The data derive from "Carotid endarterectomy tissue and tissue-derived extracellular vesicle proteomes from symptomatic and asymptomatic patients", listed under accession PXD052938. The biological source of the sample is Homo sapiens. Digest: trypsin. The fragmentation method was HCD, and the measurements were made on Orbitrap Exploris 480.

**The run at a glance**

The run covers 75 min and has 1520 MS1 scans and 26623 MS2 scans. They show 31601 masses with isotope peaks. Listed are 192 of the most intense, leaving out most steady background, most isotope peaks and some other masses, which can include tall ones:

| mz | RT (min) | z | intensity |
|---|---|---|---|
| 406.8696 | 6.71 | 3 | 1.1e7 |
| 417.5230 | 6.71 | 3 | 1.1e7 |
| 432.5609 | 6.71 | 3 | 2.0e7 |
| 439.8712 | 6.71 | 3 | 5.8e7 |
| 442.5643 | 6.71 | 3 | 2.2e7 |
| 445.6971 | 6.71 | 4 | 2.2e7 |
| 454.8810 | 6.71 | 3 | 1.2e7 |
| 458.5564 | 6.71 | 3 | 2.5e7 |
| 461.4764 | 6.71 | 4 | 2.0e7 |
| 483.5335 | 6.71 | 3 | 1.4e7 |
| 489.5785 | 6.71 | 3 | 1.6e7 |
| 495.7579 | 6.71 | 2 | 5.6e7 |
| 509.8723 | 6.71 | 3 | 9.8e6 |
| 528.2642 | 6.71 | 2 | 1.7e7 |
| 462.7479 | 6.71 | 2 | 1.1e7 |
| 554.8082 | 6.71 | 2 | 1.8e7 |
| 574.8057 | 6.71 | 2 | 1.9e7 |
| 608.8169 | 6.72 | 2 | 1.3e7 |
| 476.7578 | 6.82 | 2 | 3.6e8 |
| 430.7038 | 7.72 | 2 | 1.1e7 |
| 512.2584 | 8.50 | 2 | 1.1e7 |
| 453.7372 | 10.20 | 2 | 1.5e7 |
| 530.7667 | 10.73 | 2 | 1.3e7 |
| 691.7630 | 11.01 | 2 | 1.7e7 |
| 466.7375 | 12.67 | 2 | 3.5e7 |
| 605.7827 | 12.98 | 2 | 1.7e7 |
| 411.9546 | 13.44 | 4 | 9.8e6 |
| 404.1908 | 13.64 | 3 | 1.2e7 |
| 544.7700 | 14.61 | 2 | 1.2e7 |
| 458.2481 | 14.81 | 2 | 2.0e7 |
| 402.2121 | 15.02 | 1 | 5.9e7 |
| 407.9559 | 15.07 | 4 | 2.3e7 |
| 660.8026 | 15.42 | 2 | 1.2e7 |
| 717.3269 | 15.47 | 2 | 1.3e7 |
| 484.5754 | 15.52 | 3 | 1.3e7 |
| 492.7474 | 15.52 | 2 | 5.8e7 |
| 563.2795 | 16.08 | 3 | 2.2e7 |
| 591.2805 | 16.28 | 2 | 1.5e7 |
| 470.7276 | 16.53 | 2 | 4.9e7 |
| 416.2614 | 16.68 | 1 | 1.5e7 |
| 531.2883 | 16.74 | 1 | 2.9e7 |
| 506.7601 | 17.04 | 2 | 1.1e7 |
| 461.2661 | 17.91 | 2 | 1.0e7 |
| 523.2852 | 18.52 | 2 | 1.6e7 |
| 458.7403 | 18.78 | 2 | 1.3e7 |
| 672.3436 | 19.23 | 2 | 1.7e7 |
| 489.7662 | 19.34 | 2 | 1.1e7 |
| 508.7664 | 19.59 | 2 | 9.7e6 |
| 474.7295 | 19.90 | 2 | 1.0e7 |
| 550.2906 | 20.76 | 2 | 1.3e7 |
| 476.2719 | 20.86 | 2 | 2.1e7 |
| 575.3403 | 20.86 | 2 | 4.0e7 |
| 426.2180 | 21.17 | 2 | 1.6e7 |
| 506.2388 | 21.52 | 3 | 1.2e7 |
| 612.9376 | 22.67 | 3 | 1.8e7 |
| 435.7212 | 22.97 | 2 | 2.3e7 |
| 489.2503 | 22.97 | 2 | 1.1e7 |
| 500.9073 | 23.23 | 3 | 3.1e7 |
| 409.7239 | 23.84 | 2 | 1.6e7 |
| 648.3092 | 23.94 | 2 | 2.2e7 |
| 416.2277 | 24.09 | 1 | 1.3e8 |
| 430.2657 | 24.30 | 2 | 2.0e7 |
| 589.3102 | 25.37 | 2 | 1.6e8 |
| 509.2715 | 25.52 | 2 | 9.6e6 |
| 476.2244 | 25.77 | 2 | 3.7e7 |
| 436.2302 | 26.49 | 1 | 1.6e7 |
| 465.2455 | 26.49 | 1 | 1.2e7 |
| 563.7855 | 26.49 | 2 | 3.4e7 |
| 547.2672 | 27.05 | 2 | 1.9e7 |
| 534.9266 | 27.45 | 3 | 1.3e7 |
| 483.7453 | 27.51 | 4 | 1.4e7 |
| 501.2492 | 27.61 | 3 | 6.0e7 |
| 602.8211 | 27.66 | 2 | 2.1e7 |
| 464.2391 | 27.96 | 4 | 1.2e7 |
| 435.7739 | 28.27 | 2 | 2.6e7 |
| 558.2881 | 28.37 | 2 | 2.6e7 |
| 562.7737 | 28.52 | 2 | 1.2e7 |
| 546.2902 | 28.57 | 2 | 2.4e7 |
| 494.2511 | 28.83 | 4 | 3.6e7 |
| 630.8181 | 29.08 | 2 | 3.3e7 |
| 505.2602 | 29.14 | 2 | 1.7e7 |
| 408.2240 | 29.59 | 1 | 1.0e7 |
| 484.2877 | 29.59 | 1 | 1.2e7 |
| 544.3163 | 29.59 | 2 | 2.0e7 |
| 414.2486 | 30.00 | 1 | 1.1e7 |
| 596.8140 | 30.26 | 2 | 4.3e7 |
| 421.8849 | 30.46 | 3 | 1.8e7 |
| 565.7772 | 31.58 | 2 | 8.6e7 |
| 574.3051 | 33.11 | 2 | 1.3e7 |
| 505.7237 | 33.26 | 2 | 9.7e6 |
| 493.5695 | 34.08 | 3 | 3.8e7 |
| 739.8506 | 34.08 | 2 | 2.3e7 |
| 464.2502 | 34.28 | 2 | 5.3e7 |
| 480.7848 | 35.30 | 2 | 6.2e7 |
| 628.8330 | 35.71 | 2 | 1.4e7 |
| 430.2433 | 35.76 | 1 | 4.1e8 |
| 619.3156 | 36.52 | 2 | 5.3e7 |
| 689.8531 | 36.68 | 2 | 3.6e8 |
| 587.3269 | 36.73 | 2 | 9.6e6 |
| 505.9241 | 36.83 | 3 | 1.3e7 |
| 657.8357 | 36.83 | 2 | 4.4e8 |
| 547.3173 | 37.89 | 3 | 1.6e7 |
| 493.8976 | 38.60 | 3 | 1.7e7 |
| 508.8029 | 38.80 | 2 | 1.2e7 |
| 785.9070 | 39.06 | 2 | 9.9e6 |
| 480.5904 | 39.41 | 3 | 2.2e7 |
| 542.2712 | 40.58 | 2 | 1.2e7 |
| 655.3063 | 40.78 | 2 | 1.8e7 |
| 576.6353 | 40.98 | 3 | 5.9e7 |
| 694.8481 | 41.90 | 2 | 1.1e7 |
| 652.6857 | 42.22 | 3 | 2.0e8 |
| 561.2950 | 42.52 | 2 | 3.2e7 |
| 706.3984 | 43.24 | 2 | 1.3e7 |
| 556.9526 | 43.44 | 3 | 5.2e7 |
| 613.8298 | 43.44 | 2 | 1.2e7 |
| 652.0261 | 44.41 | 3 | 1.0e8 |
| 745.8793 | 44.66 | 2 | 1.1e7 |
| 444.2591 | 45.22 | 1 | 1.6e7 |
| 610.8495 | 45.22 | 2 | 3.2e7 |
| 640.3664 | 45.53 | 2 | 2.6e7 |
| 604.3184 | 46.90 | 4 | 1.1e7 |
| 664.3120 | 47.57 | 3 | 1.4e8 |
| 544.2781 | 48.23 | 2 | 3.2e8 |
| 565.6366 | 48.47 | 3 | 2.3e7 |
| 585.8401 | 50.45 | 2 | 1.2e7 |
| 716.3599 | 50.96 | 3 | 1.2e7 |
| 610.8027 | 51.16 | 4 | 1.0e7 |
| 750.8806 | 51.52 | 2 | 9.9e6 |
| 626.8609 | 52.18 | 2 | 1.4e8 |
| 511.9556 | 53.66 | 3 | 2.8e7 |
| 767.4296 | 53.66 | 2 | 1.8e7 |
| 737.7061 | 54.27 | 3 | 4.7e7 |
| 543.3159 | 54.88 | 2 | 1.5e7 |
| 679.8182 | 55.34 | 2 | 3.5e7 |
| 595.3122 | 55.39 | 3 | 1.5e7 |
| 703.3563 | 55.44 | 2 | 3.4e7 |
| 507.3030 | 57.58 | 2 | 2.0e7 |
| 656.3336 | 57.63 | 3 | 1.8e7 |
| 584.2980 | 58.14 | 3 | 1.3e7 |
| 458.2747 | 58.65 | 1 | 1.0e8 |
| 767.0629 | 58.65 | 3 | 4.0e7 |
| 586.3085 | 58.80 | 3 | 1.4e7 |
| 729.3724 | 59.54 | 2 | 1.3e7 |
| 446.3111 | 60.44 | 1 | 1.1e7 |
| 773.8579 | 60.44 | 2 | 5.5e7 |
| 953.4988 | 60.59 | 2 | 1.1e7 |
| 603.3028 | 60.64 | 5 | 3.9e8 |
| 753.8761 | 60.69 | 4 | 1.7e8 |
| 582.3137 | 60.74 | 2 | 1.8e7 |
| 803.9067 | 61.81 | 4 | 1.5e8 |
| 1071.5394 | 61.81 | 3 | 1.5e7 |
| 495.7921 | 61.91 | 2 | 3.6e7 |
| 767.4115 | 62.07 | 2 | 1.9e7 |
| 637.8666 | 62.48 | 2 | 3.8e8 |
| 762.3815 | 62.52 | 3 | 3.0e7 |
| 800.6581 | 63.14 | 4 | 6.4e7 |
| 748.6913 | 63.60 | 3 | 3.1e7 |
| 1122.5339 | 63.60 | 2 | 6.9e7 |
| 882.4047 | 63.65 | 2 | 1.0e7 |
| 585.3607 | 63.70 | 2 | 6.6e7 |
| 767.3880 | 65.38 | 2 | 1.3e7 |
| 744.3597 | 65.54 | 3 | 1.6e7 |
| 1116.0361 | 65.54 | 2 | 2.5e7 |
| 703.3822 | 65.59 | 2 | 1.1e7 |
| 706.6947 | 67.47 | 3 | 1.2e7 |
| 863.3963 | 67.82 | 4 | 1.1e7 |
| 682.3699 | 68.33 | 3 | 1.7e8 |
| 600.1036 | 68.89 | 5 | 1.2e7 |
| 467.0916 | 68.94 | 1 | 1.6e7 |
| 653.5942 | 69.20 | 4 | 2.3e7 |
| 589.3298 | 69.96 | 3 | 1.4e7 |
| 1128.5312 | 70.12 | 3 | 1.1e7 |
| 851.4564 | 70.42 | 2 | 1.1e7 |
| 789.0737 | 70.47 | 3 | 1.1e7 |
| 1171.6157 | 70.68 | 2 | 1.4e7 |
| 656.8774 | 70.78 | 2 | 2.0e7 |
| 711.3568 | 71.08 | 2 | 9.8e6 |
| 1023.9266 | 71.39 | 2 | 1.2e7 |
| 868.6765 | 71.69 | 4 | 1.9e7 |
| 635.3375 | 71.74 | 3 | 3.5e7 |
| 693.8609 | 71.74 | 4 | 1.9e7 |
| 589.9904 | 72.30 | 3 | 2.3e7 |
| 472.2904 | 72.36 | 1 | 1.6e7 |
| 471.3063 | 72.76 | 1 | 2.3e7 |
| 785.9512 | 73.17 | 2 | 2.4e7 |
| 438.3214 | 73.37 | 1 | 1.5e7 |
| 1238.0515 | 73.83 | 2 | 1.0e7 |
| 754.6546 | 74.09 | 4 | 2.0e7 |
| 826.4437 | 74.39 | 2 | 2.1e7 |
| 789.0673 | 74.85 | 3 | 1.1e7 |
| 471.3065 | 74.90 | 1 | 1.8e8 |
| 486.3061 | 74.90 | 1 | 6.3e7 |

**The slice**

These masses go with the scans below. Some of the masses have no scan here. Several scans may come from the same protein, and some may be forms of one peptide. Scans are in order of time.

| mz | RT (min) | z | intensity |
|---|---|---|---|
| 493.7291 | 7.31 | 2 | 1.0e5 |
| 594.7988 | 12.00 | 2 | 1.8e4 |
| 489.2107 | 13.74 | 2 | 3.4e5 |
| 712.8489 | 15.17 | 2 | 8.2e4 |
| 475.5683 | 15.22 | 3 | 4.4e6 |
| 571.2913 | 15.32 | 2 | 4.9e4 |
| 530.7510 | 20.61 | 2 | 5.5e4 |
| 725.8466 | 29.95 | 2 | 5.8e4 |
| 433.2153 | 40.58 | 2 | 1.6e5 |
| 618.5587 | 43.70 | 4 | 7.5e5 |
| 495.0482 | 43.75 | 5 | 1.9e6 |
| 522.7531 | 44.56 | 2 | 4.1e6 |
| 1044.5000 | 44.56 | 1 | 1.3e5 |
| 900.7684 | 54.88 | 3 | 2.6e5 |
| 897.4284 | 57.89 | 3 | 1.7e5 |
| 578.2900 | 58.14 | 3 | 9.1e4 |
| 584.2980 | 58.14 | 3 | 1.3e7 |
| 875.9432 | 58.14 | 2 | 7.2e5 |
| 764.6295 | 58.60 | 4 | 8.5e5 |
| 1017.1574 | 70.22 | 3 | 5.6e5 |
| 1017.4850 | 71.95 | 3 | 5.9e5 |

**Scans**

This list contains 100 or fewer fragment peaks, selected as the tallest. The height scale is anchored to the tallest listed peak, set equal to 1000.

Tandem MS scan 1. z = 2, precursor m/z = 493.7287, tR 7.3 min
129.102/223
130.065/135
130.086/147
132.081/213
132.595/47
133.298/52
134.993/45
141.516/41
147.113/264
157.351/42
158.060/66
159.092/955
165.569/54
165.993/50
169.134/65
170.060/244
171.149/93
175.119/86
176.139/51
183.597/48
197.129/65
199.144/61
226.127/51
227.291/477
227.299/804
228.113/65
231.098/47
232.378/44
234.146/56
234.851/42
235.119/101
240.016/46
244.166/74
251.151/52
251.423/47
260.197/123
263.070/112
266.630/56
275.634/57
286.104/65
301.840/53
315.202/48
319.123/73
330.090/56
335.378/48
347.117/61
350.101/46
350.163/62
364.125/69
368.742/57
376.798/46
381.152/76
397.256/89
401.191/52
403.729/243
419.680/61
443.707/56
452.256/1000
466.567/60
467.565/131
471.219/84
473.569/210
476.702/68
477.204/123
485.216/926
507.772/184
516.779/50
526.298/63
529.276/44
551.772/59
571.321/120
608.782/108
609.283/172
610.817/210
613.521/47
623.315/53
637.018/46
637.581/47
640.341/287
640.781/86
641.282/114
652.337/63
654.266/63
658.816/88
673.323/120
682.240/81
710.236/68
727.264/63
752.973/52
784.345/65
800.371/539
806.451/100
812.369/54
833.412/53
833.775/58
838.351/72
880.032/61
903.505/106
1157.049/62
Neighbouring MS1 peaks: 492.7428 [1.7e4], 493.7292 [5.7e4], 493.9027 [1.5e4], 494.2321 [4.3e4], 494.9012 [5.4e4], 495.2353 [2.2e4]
Fragment assignments: 147.113 y1, 260.197 y2, 397.256 y3, 526.298 y4, 640.341 y5, 800.371 y6, 347.117 b2, 727.264 b5, 129.102 y1-H2O, 130.086 y1-NH3, 623.315 y5-NH3, 710.236 b5-NH3, 319.123 a2, 485.216 precursor-NH3(2+), 381.152 internal NEH, 159.092 imm W
First choice: WC[+57.0215]NEHLK
Probability: 0.99
Lower-ranked matches: nothing close

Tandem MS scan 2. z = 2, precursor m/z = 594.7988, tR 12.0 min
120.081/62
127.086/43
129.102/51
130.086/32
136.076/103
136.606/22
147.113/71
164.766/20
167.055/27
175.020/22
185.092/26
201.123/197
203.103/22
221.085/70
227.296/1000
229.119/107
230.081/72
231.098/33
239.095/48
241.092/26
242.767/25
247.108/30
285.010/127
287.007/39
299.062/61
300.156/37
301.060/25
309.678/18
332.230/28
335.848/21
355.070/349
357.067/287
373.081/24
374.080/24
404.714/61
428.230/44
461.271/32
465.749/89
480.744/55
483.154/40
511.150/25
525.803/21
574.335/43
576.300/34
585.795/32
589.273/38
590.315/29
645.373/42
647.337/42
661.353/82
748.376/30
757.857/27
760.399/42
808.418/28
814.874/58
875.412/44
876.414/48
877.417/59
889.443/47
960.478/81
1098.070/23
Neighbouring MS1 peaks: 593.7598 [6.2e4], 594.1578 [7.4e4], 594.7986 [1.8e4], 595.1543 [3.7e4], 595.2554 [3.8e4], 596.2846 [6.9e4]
Fragment assignments: 147.113 y1, 574.335 y4, 645.373 y5, 760.399 y6, 889.443 y7, 960.478 y8, 480.744 y8(2+), 229.119 b2, 300.156 b3, 129.102 y1-H2O, 130.086 y1-NH3, 201.123 a2, 585.795 precursor-H2O(2+)
First choice: DLAEDAP[+15.9949]WKK
Probability: 0.40
Lower-ranked matches: DLAEDAPW[+15.9949]KK (0.35); something unlisted (0.25)
The peaks do not settle the modification site.

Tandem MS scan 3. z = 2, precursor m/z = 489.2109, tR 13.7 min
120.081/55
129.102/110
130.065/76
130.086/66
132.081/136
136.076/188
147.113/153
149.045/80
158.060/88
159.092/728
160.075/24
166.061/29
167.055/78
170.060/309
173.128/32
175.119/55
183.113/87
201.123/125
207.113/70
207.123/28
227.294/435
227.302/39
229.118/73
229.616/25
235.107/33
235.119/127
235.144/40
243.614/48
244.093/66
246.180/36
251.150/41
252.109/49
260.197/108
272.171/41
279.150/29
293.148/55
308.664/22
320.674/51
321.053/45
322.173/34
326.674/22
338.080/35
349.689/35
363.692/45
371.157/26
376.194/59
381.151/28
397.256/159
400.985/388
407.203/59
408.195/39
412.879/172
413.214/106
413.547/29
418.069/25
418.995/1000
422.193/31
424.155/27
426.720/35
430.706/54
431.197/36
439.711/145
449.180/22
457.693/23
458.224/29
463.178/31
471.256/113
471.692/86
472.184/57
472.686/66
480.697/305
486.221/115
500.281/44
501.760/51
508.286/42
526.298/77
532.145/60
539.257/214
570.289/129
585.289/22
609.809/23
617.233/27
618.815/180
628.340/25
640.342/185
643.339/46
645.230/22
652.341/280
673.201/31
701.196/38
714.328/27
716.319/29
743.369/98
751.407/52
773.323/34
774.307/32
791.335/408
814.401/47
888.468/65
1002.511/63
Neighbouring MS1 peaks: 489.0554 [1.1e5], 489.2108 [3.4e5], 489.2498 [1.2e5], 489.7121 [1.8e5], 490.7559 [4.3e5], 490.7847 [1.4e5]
Compared with scan 1, the neutral mass is about 9.04 Da lighter. Recurring here: that scan's y1, y2, y3, y4 and y5. Moved by the same mass: that scan's b2 to 338.080, y6 to 791.335.
Fragment assignments: 147.113 y1, 260.197 y2, 397.256 y3, 526.298 y4, 640.342 y5, 320.674 y5(2+), 791.335 y6, 338.080 b2, 129.102 y1-H2O, 130.086 y1-NH3, 508.286 y4-H2O, 773.323 y6-H2O, 774.307 y6-NH3, 701.196 b5-NH3, 480.697 precursor-NH3(2+), 381.151 internal NEH, 532.145 internal C[+47.9847]NEH, 159.092 imm W
First choice: WC[+47.9847]NEHLK
Probability: 0.90
Lower-ranked matches: nothing close

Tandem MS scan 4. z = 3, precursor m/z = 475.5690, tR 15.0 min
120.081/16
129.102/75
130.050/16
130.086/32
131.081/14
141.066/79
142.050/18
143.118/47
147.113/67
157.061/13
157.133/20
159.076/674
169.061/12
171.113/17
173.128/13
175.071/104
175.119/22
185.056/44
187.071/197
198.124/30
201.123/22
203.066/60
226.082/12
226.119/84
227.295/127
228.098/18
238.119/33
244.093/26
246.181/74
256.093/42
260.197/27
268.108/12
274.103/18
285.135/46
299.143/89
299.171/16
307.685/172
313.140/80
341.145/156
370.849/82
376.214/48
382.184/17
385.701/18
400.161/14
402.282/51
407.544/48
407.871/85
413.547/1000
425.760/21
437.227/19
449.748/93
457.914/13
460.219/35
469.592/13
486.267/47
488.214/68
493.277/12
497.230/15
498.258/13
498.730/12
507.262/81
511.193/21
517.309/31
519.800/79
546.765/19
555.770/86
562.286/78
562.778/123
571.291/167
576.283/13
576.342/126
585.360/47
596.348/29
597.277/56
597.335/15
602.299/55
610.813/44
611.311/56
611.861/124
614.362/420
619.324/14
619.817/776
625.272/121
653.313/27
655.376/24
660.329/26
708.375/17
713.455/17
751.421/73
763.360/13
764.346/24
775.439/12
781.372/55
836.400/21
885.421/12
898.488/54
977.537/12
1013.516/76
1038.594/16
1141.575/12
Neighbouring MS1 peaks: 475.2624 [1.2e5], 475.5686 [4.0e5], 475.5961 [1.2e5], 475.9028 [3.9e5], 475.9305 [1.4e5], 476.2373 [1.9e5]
Fragment assignments: 147.113 y1, 246.181 y2, 402.282 y3, 517.309 y4, 614.362 y5, 307.685 y5(2+), 751.421 y6, 376.214 y6(2+), 898.488 y7, 449.748 y7(2+), 1013.516 y8, 507.262 y8(2+), 1141.575 y9, 571.291 y9(2+), 619.817 y10(2+), 413.547 y10(3+), 437.227 y11(3+), 187.071 b2, 129.102 y1-H2O, 130.086 y1-NH3, 596.348 y5-H2O, 597.335 y5-NH3, 299.171 y5-NH3(2+), 498.258 y8-H2O(2+), 562.286 y9-H2O(2+), 562.778 y9-NH3(2+), 610.813 y10-H2O(2+), 169.061 b2-H2O, 159.076 a2, 198.124 internal PQ-CO, 226.119 internal PQ, 244.093 internal QD, 285.135 internal FH, 341.145 internal PQD, 382.184 internal FHP, 400.161 internal DFH, 488.214 internal PQDF, 625.272 internal PQDFH, 120.081 imm F, 611.311 y10-H2O(2+)+i
First choice: DAPQDFHPDRVK
Probability: 0.99
Lower-ranked matches: nothing close

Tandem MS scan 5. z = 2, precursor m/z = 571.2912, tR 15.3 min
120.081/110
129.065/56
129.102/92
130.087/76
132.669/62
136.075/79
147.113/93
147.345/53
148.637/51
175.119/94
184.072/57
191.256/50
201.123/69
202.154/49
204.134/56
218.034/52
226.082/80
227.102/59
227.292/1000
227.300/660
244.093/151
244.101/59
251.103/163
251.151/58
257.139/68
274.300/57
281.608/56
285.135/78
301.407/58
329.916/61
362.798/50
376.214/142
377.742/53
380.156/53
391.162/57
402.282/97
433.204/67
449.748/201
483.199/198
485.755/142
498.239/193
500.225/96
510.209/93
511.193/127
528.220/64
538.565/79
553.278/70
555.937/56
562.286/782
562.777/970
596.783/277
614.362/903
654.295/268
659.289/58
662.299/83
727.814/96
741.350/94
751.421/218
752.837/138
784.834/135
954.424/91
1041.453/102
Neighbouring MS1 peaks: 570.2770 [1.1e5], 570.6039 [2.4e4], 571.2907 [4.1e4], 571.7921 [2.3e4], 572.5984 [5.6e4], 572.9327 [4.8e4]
Against scan 4, this peptide measures about 283.12 Da lighter. Shared peaks include that scan's y1, y3, y5, y6, y6(2+) and y7(2+).
Fragment assignments: 147.113 y1, 402.282 y3, 614.362 y5, 751.421 y6, 376.214 y6(2+), 449.748 y7(2+), 244.093 b2, 391.162 b3, 528.220 b4, 498.239 b8(2+), 129.102 y1-H2O, 130.087 y1-NH3, 226.082 b2-H2O, 510.209 b4-H2O, 511.193 b4-NH3, 500.225 a4, 562.286 precursor-H2O(2+), 562.777 precursor-NH3(2+), 257.139 internal FH-CO, 285.135 internal FH, 120.081 imm F
First choice: QDFHPDRVK
Probability: 0.98
Lower-ranked matches: nothing close

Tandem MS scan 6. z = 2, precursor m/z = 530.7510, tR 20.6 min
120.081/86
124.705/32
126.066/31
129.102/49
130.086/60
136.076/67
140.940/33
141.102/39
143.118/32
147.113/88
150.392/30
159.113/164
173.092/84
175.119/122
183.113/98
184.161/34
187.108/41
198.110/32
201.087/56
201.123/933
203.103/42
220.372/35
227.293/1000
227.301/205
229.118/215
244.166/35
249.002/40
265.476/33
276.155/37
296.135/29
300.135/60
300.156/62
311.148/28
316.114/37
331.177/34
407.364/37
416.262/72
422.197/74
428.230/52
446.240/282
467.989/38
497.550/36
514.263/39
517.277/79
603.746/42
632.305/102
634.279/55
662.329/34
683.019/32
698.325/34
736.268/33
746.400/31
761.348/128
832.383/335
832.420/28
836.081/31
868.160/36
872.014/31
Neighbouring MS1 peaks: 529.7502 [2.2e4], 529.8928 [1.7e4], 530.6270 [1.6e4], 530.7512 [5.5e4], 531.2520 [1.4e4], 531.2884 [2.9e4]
Fragment assignments: 147.113 y1, 446.240 y3, 517.277 y4, 632.305 y5, 761.348 y6, 832.383 y7, 229.118 b2, 300.156 b3, 129.102 y1-H2O, 130.086 y1-NH3, 331.177 y2-H2O, 428.230 y3-H2O, 201.123 a2, 173.092 internal AE-CO, 201.087 internal AE, 300.135 internal PW[+15.9949], 316.114 internal AED
First choice: DLAEDAPW[+15.9949]K
Probability: 0.60
Lower-ranked matches: DLAEDAP[+15.9949]WK (0.15); something unlisted (0.25)
The peaks do not settle the modification site.

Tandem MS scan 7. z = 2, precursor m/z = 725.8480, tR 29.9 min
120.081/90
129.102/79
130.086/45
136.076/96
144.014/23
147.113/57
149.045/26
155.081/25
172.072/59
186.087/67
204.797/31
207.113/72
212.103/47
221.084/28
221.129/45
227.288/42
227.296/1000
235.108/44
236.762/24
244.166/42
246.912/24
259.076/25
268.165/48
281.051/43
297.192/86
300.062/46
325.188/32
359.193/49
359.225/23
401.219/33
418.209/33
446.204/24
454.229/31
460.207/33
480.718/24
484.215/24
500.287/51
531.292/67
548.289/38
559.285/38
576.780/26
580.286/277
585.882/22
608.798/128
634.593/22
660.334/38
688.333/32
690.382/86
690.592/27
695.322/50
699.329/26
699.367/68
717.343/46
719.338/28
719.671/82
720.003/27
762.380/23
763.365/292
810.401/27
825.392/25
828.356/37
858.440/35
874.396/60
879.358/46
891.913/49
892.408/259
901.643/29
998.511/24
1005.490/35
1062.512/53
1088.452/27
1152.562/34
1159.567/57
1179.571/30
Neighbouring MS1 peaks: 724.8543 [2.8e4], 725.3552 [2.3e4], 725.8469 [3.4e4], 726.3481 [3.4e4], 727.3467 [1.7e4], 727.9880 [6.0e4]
Fragment assignments: 147.113 y1, 763.365 y7, 892.408 y8, 1005.490 y9, 1062.512 y10, 1159.567 y11, 580.286 y11(2+), 608.798 y12(2+), 235.108 b2, 446.204 b5, 559.285 b6, 688.333 b7, 129.102 y1-H2O, 130.086 y1-NH3, 699.367 y7-CH4SO, 874.396 y8-H2O, 998.511 y10-CH4SO, 548.289 y11-CH4SO(2+), 207.113 a2, 418.209 a5, 531.292 a6, 660.334 a7, 212.103 internal GPG, 268.165 internal PGI, 325.188 internal GPGI, 136.076 imm Y
First choice: AYGPGIEPTGN[+0.9840]M[+15.9949]VK
Probability: 0.75
Lower-ranked matches: AYGPGIEP[+15.9949]TGN[+0.9840]MVK (0.15)
The peaks do not settle the modification site.

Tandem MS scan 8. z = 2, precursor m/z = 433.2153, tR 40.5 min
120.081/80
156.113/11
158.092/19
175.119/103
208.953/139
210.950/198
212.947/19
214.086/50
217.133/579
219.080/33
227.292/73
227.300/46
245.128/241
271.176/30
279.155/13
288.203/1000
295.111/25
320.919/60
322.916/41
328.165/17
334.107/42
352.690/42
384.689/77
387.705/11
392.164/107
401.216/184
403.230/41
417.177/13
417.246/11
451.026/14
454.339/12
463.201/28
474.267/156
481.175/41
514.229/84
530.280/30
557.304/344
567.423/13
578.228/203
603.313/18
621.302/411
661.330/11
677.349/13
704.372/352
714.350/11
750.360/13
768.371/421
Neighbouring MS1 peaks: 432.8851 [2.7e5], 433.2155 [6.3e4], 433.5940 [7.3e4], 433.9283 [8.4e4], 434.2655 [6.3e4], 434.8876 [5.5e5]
Fragment assignments: 175.119 y1, 288.203 y2, 403.230 y3, 474.267 y4, 621.302 y5, 768.371 y6, 384.689 y6(2+), 245.128 b2, 392.164 b3, 463.201 b4, 578.228 b5, 158.092 y1-NH3, 271.176 y2-NH3, 557.304 y5-CH4SO, 704.372 y6-CH4SO, 750.360 y6-H2O, 352.690 y6-CH4SO(2+), 328.165 b3-CH4SO, 514.229 b5-CH4SO, 217.133 a2, 401.216 precursor-CH4SO(2+), 219.080 internal M[+15.9949]A, 295.111 internal FM[+15.9949], 334.107 internal M[+15.9949]AD, 481.175 internal FM[+15.9949]AD, 120.081 imm F
First choice: PFM[+15.9949]ADIR
Probability: 0.99
Lower-ranked matches: nothing close

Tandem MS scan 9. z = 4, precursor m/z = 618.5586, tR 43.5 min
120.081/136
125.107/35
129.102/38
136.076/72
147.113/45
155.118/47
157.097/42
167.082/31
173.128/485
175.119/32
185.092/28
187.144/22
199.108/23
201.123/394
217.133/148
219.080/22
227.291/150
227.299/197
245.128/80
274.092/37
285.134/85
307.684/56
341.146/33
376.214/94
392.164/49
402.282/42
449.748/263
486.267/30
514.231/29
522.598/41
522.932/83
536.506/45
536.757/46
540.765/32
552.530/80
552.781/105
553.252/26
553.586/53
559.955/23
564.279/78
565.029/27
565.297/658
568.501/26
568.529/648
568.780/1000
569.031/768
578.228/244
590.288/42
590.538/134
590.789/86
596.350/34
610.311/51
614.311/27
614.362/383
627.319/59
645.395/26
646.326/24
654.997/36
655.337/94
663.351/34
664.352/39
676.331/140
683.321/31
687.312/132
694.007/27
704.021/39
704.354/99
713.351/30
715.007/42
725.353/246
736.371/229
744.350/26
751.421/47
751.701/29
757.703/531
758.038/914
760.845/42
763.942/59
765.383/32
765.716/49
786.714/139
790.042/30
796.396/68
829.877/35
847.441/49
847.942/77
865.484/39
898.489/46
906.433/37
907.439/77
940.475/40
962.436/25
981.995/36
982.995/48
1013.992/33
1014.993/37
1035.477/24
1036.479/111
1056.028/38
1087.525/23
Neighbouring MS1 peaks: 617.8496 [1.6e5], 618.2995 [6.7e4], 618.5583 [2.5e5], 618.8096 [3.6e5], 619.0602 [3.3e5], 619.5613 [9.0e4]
Relative to scan 4, this peptide measures about 1046.52 Da heavier. Shared peaks include that scan's y1, y3, y5, y5(2+), y6, y6(2+), y7 and y7(2+).
Fragment assignments: 147.113 y1, 402.282 y3, 614.362 y5, 307.684 y5(2+), 751.421 y6, 376.214 y6(2+), 898.489 y7, 449.748 y7(2+), 655.337 y11(2+), 847.441 y14(2+), 565.297 y14(3+), 940.475 y16(2+), 627.319 y16(3+), 1013.992 y17(2+), 676.331 y17(3+), 1087.525 y18(2+), 725.353 y18(3+), 757.703 y19(3+), 568.529 y19(4+), 786.714 y20(3+), 590.288 y20(4+), 201.123 b2, 1035.477 b18(2+), 129.102 y1-H2O, 596.350 y5-H2O, 646.326 y11-H2O(2+), 981.995 y17-CH4SO(2+), 173.128 a2, 341.146 internal PQD, 392.164 internal PFM[+15.9949], 578.228 internal PFM[+15.9949]AD, 120.081 imm F, 568.780 y19(4+)+i, 569.031 y19(4+)+2i, 758.038 y19(3+)+i, 847.942 y14(2+)+i
First choice: LSPFM[+15.9949]ADIRDAPQDFHPDRVK
Probability: 0.99
Lower-ranked matches: nothing close

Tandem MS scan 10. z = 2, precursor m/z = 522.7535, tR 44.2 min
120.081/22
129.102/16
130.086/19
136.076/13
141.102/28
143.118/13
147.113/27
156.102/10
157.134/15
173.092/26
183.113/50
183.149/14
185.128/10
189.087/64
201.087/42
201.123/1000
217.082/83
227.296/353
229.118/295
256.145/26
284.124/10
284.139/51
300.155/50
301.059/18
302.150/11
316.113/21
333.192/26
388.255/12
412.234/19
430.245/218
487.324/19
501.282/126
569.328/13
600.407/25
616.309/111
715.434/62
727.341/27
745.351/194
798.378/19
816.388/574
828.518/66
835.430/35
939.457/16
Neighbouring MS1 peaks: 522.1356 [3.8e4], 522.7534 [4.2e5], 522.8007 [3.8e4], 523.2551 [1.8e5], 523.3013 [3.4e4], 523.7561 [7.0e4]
Fragment assignments: 147.113 y1, 333.192 y2, 430.245 y3, 501.282 y4, 616.309 y5, 745.351 y6, 816.388 y7, 229.118 b2, 300.155 b3, 129.102 y1-H2O, 130.086 y1-NH3, 412.234 y3-H2O, 727.341 y6-H2O, 798.378 y7-H2O, 201.123 a2, 157.134 internal LA-CO, 173.092 internal AE-CO, 185.128 internal LA, 201.087 internal AE, 256.145 internal PW-CO, 284.124 internal DAP, 284.139 internal PW, 316.113 internal AED
First choice: DLAEDAPWK
Probability: 0.99
Lower-ranked matches: nothing close

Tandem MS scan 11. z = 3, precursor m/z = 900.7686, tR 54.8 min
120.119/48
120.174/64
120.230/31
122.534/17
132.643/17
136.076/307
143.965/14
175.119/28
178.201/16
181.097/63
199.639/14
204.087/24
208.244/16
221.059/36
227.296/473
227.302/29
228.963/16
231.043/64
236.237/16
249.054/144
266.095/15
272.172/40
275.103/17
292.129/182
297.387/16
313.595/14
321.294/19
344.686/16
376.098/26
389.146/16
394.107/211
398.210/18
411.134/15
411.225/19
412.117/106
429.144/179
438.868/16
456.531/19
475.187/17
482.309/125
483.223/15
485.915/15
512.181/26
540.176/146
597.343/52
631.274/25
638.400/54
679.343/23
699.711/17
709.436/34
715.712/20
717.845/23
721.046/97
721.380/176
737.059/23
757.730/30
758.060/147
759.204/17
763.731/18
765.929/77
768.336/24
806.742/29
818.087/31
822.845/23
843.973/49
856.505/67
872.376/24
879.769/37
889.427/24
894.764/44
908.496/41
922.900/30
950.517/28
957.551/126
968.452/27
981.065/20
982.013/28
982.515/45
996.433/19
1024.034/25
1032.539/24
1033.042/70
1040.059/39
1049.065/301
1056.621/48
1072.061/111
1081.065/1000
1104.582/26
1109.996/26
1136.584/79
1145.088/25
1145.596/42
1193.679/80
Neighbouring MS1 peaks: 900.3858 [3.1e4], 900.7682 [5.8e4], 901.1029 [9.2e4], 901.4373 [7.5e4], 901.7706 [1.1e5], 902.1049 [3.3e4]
Fragment assignments: none made
First choice: none found

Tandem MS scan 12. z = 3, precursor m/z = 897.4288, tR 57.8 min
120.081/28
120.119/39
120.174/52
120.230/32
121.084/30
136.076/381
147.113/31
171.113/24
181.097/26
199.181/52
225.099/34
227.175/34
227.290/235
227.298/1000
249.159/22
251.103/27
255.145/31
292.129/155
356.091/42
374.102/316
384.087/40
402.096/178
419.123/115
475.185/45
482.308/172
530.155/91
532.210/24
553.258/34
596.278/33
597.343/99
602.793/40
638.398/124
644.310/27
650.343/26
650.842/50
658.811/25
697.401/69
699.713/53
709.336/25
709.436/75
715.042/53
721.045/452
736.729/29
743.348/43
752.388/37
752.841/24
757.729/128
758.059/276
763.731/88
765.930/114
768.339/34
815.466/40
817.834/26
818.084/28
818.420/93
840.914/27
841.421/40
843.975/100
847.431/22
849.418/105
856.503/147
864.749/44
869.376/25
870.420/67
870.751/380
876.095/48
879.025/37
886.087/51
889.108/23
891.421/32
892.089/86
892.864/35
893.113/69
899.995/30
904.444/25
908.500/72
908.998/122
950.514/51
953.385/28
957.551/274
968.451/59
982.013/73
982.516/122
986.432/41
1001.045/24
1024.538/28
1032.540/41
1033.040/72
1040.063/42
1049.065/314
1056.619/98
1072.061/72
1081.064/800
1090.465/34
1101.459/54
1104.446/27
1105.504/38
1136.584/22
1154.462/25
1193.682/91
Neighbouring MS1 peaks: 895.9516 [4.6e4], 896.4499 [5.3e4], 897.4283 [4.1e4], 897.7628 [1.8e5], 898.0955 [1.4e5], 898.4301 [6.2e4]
Fragment assignments: 482.308 y4, 638.398 y6, 709.436 y7, 856.503 y8, 957.551 y9, 1056.619 y10, 1193.682 y11, 597.343 y11(2+), 697.401 y13(2+), 765.930 y14(2+), 815.466 y15(2+), 843.975 y16(2+), 908.500 y17(2+), 982.013 y18(2+), 1032.540 y19(2+), 1081.064 y20(2+), 763.731 y21(3+), 818.084 y22(3+), 402.096 b3, 530.155 b4, 817.834 b14(2+), 255.145 y2-NH3, 1049.065 y20-CH4SO(2+), 1072.061 y20-H2O(2+), 1136.584 y21-NH3(2+), 384.087 b3-H2O, 374.102 a3, 876.095 precursor-CH4SO(3+), 891.421 precursor-H2O(3+), 475.185 internal PTM[+15.9949]E, 532.210 internal PTM[+15.9949]EG, 120.081 imm F, 136.076 imm Y, 908.998 y17(2+)+i, 982.516 y18(2+)+i, 1033.040 y19(2+)+i
First choice: C[+47.9847]SYQPTM[+15.9949]EGVHTVHVTFAGVPIPR
Probability: 0.85
Lower-ranked matches: something unlisted (0.15)

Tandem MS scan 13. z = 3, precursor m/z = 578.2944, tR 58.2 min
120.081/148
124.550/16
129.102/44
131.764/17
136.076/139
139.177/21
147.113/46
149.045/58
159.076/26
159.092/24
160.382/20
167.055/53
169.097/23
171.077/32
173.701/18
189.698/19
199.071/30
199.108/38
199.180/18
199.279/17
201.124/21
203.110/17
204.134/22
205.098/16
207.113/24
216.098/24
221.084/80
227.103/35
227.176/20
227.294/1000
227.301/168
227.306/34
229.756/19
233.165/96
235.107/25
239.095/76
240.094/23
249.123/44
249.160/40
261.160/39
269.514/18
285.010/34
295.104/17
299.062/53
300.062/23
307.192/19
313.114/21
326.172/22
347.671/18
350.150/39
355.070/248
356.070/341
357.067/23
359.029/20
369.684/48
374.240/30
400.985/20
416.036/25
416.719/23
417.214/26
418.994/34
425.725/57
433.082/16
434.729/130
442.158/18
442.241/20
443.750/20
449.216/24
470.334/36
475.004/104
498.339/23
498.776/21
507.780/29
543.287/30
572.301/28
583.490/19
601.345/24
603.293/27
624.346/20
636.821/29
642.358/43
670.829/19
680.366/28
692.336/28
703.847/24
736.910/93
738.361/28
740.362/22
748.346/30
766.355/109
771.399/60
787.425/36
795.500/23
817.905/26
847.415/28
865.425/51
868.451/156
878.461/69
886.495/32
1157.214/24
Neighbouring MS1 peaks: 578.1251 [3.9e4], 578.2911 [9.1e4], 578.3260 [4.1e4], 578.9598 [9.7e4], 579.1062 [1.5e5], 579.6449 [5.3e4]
Fragment assignments: 147.113 y1, 442.241 y4, 543.287 y5, 642.358 y6, 771.399 y7, 868.451 y8, 434.729 y8(2+), 249.123 b2, 417.214 b4, 603.293 b5, 766.355 b6, 865.425 b7, 129.102 y1-H2O, 624.346 y6-H2O, 425.725 y8-H2O(2+), 748.346 b6-H2O, 847.415 b7-H2O, 738.361 a6, 326.172 internal VPE, 449.216 internal VWY, 120.081 imm F, 136.076 imm Y, 159.092 imm W
First choice: TFS[-18.0106]VWYVPEVTGTHK
Probability: 0.80
Lower-ranked matches: something unlisted (0.20)

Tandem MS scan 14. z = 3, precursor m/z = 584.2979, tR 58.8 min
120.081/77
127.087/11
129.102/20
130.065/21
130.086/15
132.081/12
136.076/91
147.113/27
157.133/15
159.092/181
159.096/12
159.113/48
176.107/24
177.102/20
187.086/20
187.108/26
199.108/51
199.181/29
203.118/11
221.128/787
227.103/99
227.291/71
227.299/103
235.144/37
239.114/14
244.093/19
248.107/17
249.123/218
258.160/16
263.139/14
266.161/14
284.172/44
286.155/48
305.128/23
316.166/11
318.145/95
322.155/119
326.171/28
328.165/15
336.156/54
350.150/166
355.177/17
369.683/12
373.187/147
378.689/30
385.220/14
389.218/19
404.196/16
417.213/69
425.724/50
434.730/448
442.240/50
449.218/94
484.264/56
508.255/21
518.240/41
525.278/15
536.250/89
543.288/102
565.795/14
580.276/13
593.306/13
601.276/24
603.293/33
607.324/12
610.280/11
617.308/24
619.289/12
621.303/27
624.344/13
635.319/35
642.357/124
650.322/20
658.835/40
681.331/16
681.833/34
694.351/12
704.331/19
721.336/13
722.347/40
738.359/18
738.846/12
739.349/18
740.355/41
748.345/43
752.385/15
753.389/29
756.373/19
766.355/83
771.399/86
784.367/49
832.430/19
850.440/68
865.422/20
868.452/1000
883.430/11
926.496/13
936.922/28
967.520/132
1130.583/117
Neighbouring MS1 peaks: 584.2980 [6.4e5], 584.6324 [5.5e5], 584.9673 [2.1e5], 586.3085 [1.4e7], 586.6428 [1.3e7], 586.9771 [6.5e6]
Fragment assignments: 147.113 y1, 284.172 y2, 385.220 y3, 442.240 y4, 543.288 y5, 642.357 y6, 771.399 y7, 868.452 y8, 434.730 y8(2+), 967.520 y9, 484.264 y9(2+), 1130.583 y10, 565.795 y10(2+), 658.835 y11(2+), 249.123 b2, 336.156 b3, 621.303 b5, 784.367 b6, 883.430 b7, 129.102 y1-H2O, 130.086 y1-NH3, 266.161 y2-H2O, 525.278 y5-H2O, 263.139 y5-H2O(2+), 624.344 y6-H2O, 753.389 y7-H2O, 850.440 y8-H2O, 425.724 y8-H2O(2+), 650.322 y11-NH3(2+), 318.145 b3-H2O, 417.213 b4-H2O, 603.293 b5-H2O, 766.355 b6-H2O, 865.422 b7-H2O, 221.128 a2, 593.306 a5, 756.373 a6, 159.113 internal SV-CO, 187.108 internal SV, 199.108 internal PE-CO, 227.103 internal PE, 239.114 internal TH, 258.160 internal VW-CO, 286.155 internal VW, 322.155 internal WY-CO, 326.171 internal VPE, 350.150 internal WY, 355.177 internal SVW-H2O, 373.187 internal SVW, 449.218 internal VWY, 536.250 internal SVWY, 120.081 imm F, 136.076 imm Y, 159.092 imm W
First choice: TFSVWYVPEVTGTHK
Probability: 0.99
Lower-ranked matches: nothing close

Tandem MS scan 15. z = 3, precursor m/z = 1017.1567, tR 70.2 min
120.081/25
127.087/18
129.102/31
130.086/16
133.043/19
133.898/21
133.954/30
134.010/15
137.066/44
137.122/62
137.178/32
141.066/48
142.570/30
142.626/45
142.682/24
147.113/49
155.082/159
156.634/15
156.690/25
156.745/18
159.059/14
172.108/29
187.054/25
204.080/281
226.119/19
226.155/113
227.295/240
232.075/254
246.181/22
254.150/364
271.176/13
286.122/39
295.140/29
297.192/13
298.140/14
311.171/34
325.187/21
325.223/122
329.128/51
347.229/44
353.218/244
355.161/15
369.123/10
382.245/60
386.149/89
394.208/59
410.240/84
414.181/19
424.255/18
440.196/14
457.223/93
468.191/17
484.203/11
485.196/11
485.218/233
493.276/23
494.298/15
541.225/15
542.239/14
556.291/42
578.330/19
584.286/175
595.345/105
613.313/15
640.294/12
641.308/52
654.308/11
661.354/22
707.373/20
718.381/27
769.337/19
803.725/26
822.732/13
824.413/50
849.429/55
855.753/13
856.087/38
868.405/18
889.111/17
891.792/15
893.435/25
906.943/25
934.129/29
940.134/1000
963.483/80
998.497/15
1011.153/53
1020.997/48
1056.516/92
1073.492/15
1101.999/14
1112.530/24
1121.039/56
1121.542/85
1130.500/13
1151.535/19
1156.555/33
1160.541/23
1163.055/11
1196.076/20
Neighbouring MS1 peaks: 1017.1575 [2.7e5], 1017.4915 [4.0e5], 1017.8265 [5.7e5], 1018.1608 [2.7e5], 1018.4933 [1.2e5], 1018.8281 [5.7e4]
Fragment assignments: 147.113 y1, 246.181 y2, 347.229 y3, 494.298 y4, 595.345 y5, 824.413 y7, 718.381 y12(2+), 849.429 y14(2+), 906.943 y15(2+), 963.483 y16(2+), 1020.997 y17(2+), 1056.516 y18(2+), 1121.039 y19(2+), 1156.555 y20(2+), 940.134 y26(3+), 232.075 b2, 329.128 b3, 386.149 b4, 485.218 b5, 584.286 b6, 641.308 b7, 129.102 y1-H2O, 130.086 y1-NH3, 1112.530 y19-NH3(2+), 1196.076 y21-H2O(2+), 133.043 a1, 204.080 a2, 457.223 a5, 556.291 a6, 613.313 a7, 1011.153 precursor-H2O(3+), 226.119 internal APG, 254.150 internal PGV, 298.140 internal PAE, 325.187 internal APGV, 353.218 internal PGVV, 355.161 internal GPAE, 410.240 internal PGVVG, 484.203 internal PAEAD, 120.081 imm F, 1121.542 y19(2+)+i
First choice: C[+57.0215]APGVVGPAEADIDFDIIRNDNDTFTVK
Probability: 0.99
Lower-ranked matches: nothing close

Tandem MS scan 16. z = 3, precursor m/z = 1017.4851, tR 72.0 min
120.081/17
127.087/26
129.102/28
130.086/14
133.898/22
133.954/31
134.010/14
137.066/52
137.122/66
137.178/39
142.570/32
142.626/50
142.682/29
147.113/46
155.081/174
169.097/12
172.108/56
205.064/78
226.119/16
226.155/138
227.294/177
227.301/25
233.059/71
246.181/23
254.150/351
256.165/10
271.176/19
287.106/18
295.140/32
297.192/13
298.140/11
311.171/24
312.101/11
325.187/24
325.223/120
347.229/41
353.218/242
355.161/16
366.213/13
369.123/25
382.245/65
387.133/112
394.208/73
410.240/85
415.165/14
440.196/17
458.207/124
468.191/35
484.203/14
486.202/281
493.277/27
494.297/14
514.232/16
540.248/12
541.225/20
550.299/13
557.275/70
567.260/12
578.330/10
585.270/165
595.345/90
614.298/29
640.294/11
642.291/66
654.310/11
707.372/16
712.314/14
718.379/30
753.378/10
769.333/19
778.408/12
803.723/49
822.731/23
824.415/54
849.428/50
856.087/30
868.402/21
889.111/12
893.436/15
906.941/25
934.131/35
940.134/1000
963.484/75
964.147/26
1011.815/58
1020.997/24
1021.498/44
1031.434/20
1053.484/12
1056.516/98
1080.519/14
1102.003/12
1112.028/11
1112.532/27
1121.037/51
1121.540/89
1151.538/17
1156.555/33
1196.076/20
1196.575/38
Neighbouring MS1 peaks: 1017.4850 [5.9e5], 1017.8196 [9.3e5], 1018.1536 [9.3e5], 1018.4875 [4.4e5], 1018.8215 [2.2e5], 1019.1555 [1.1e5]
Fragment assignments: none made
First choice: none found

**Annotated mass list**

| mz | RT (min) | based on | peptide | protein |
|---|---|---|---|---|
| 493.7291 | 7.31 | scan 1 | WC[+57.0215]NEHLK | FLNA (or a close relative) |
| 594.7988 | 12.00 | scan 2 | DLAEDAP[+15.9949]WKK (only a guess) | FLNA (or a close relative), if the peptide is right |
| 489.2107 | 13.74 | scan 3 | WC[+47.9847]NEHLK | FLNA (or a close relative) |
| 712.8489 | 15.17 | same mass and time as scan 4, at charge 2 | DAPQDFHPDRVK | FLNA |
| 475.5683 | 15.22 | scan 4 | DAPQDFHPDRVK | FLNA |
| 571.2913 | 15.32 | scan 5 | QDFHPDRVK | FLNA |
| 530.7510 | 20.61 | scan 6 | DLAEDAPW[+15.9949]K (uncertain) | FLNA (or a close relative), if the peptide is right |
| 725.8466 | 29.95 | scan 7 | AYGPGIEPTGN[+0.9840]M[+15.9949]VK (site uncertain) | FLNA |
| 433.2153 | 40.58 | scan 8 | PFM[+15.9949]ADIR | FLNA |
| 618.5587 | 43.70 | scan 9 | LSPFM[+15.9949]ADIRDAPQDFHPDRVK | FLNA |
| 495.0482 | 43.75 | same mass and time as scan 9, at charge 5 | LSPFM[+15.9949]ADIRDAPQDFHPDRVK | FLNA |
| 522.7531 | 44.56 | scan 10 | DLAEDAPWK | FLNA (or a close relative) |
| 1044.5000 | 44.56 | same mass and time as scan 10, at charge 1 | DLAEDAPWK | FLNA (or a close relative) |
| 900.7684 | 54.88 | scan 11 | not assigned | - |
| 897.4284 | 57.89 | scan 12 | C[+47.9847]SYQPTM[+15.9949]EGVHTVHVTFAGVPIPR | FLNA |
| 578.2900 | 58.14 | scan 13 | TFS[-18.0106]VWYVPEVTGTHK (uncertain) | FLNA, if the peptide is right |
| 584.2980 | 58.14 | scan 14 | TFSVWYVPEVTGTHK | FLNA |
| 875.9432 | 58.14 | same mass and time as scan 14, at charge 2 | TFSVWYVPEVTGTHK | FLNA |
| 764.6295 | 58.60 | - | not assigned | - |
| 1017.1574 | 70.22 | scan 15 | C[+57.0215]APGVVGPAEADIDFDIIRNDNDTFTVK | FLNA |
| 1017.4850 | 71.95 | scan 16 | not assigned | - |

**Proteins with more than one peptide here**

- Scans 1, 3, 4, 5, 7, 8, 9, 10, 12, 14 and 15: 10 peptides of Filamin-A (FLNA, P21333). These scans cover residues 34-42, 52-58, 286-299, 341-355, 444-467, 656-676 and 810-837 of its 2647 residues. 2 of the peptides could also come from a close relative. Scans 2, 6 and 13 may belong here too.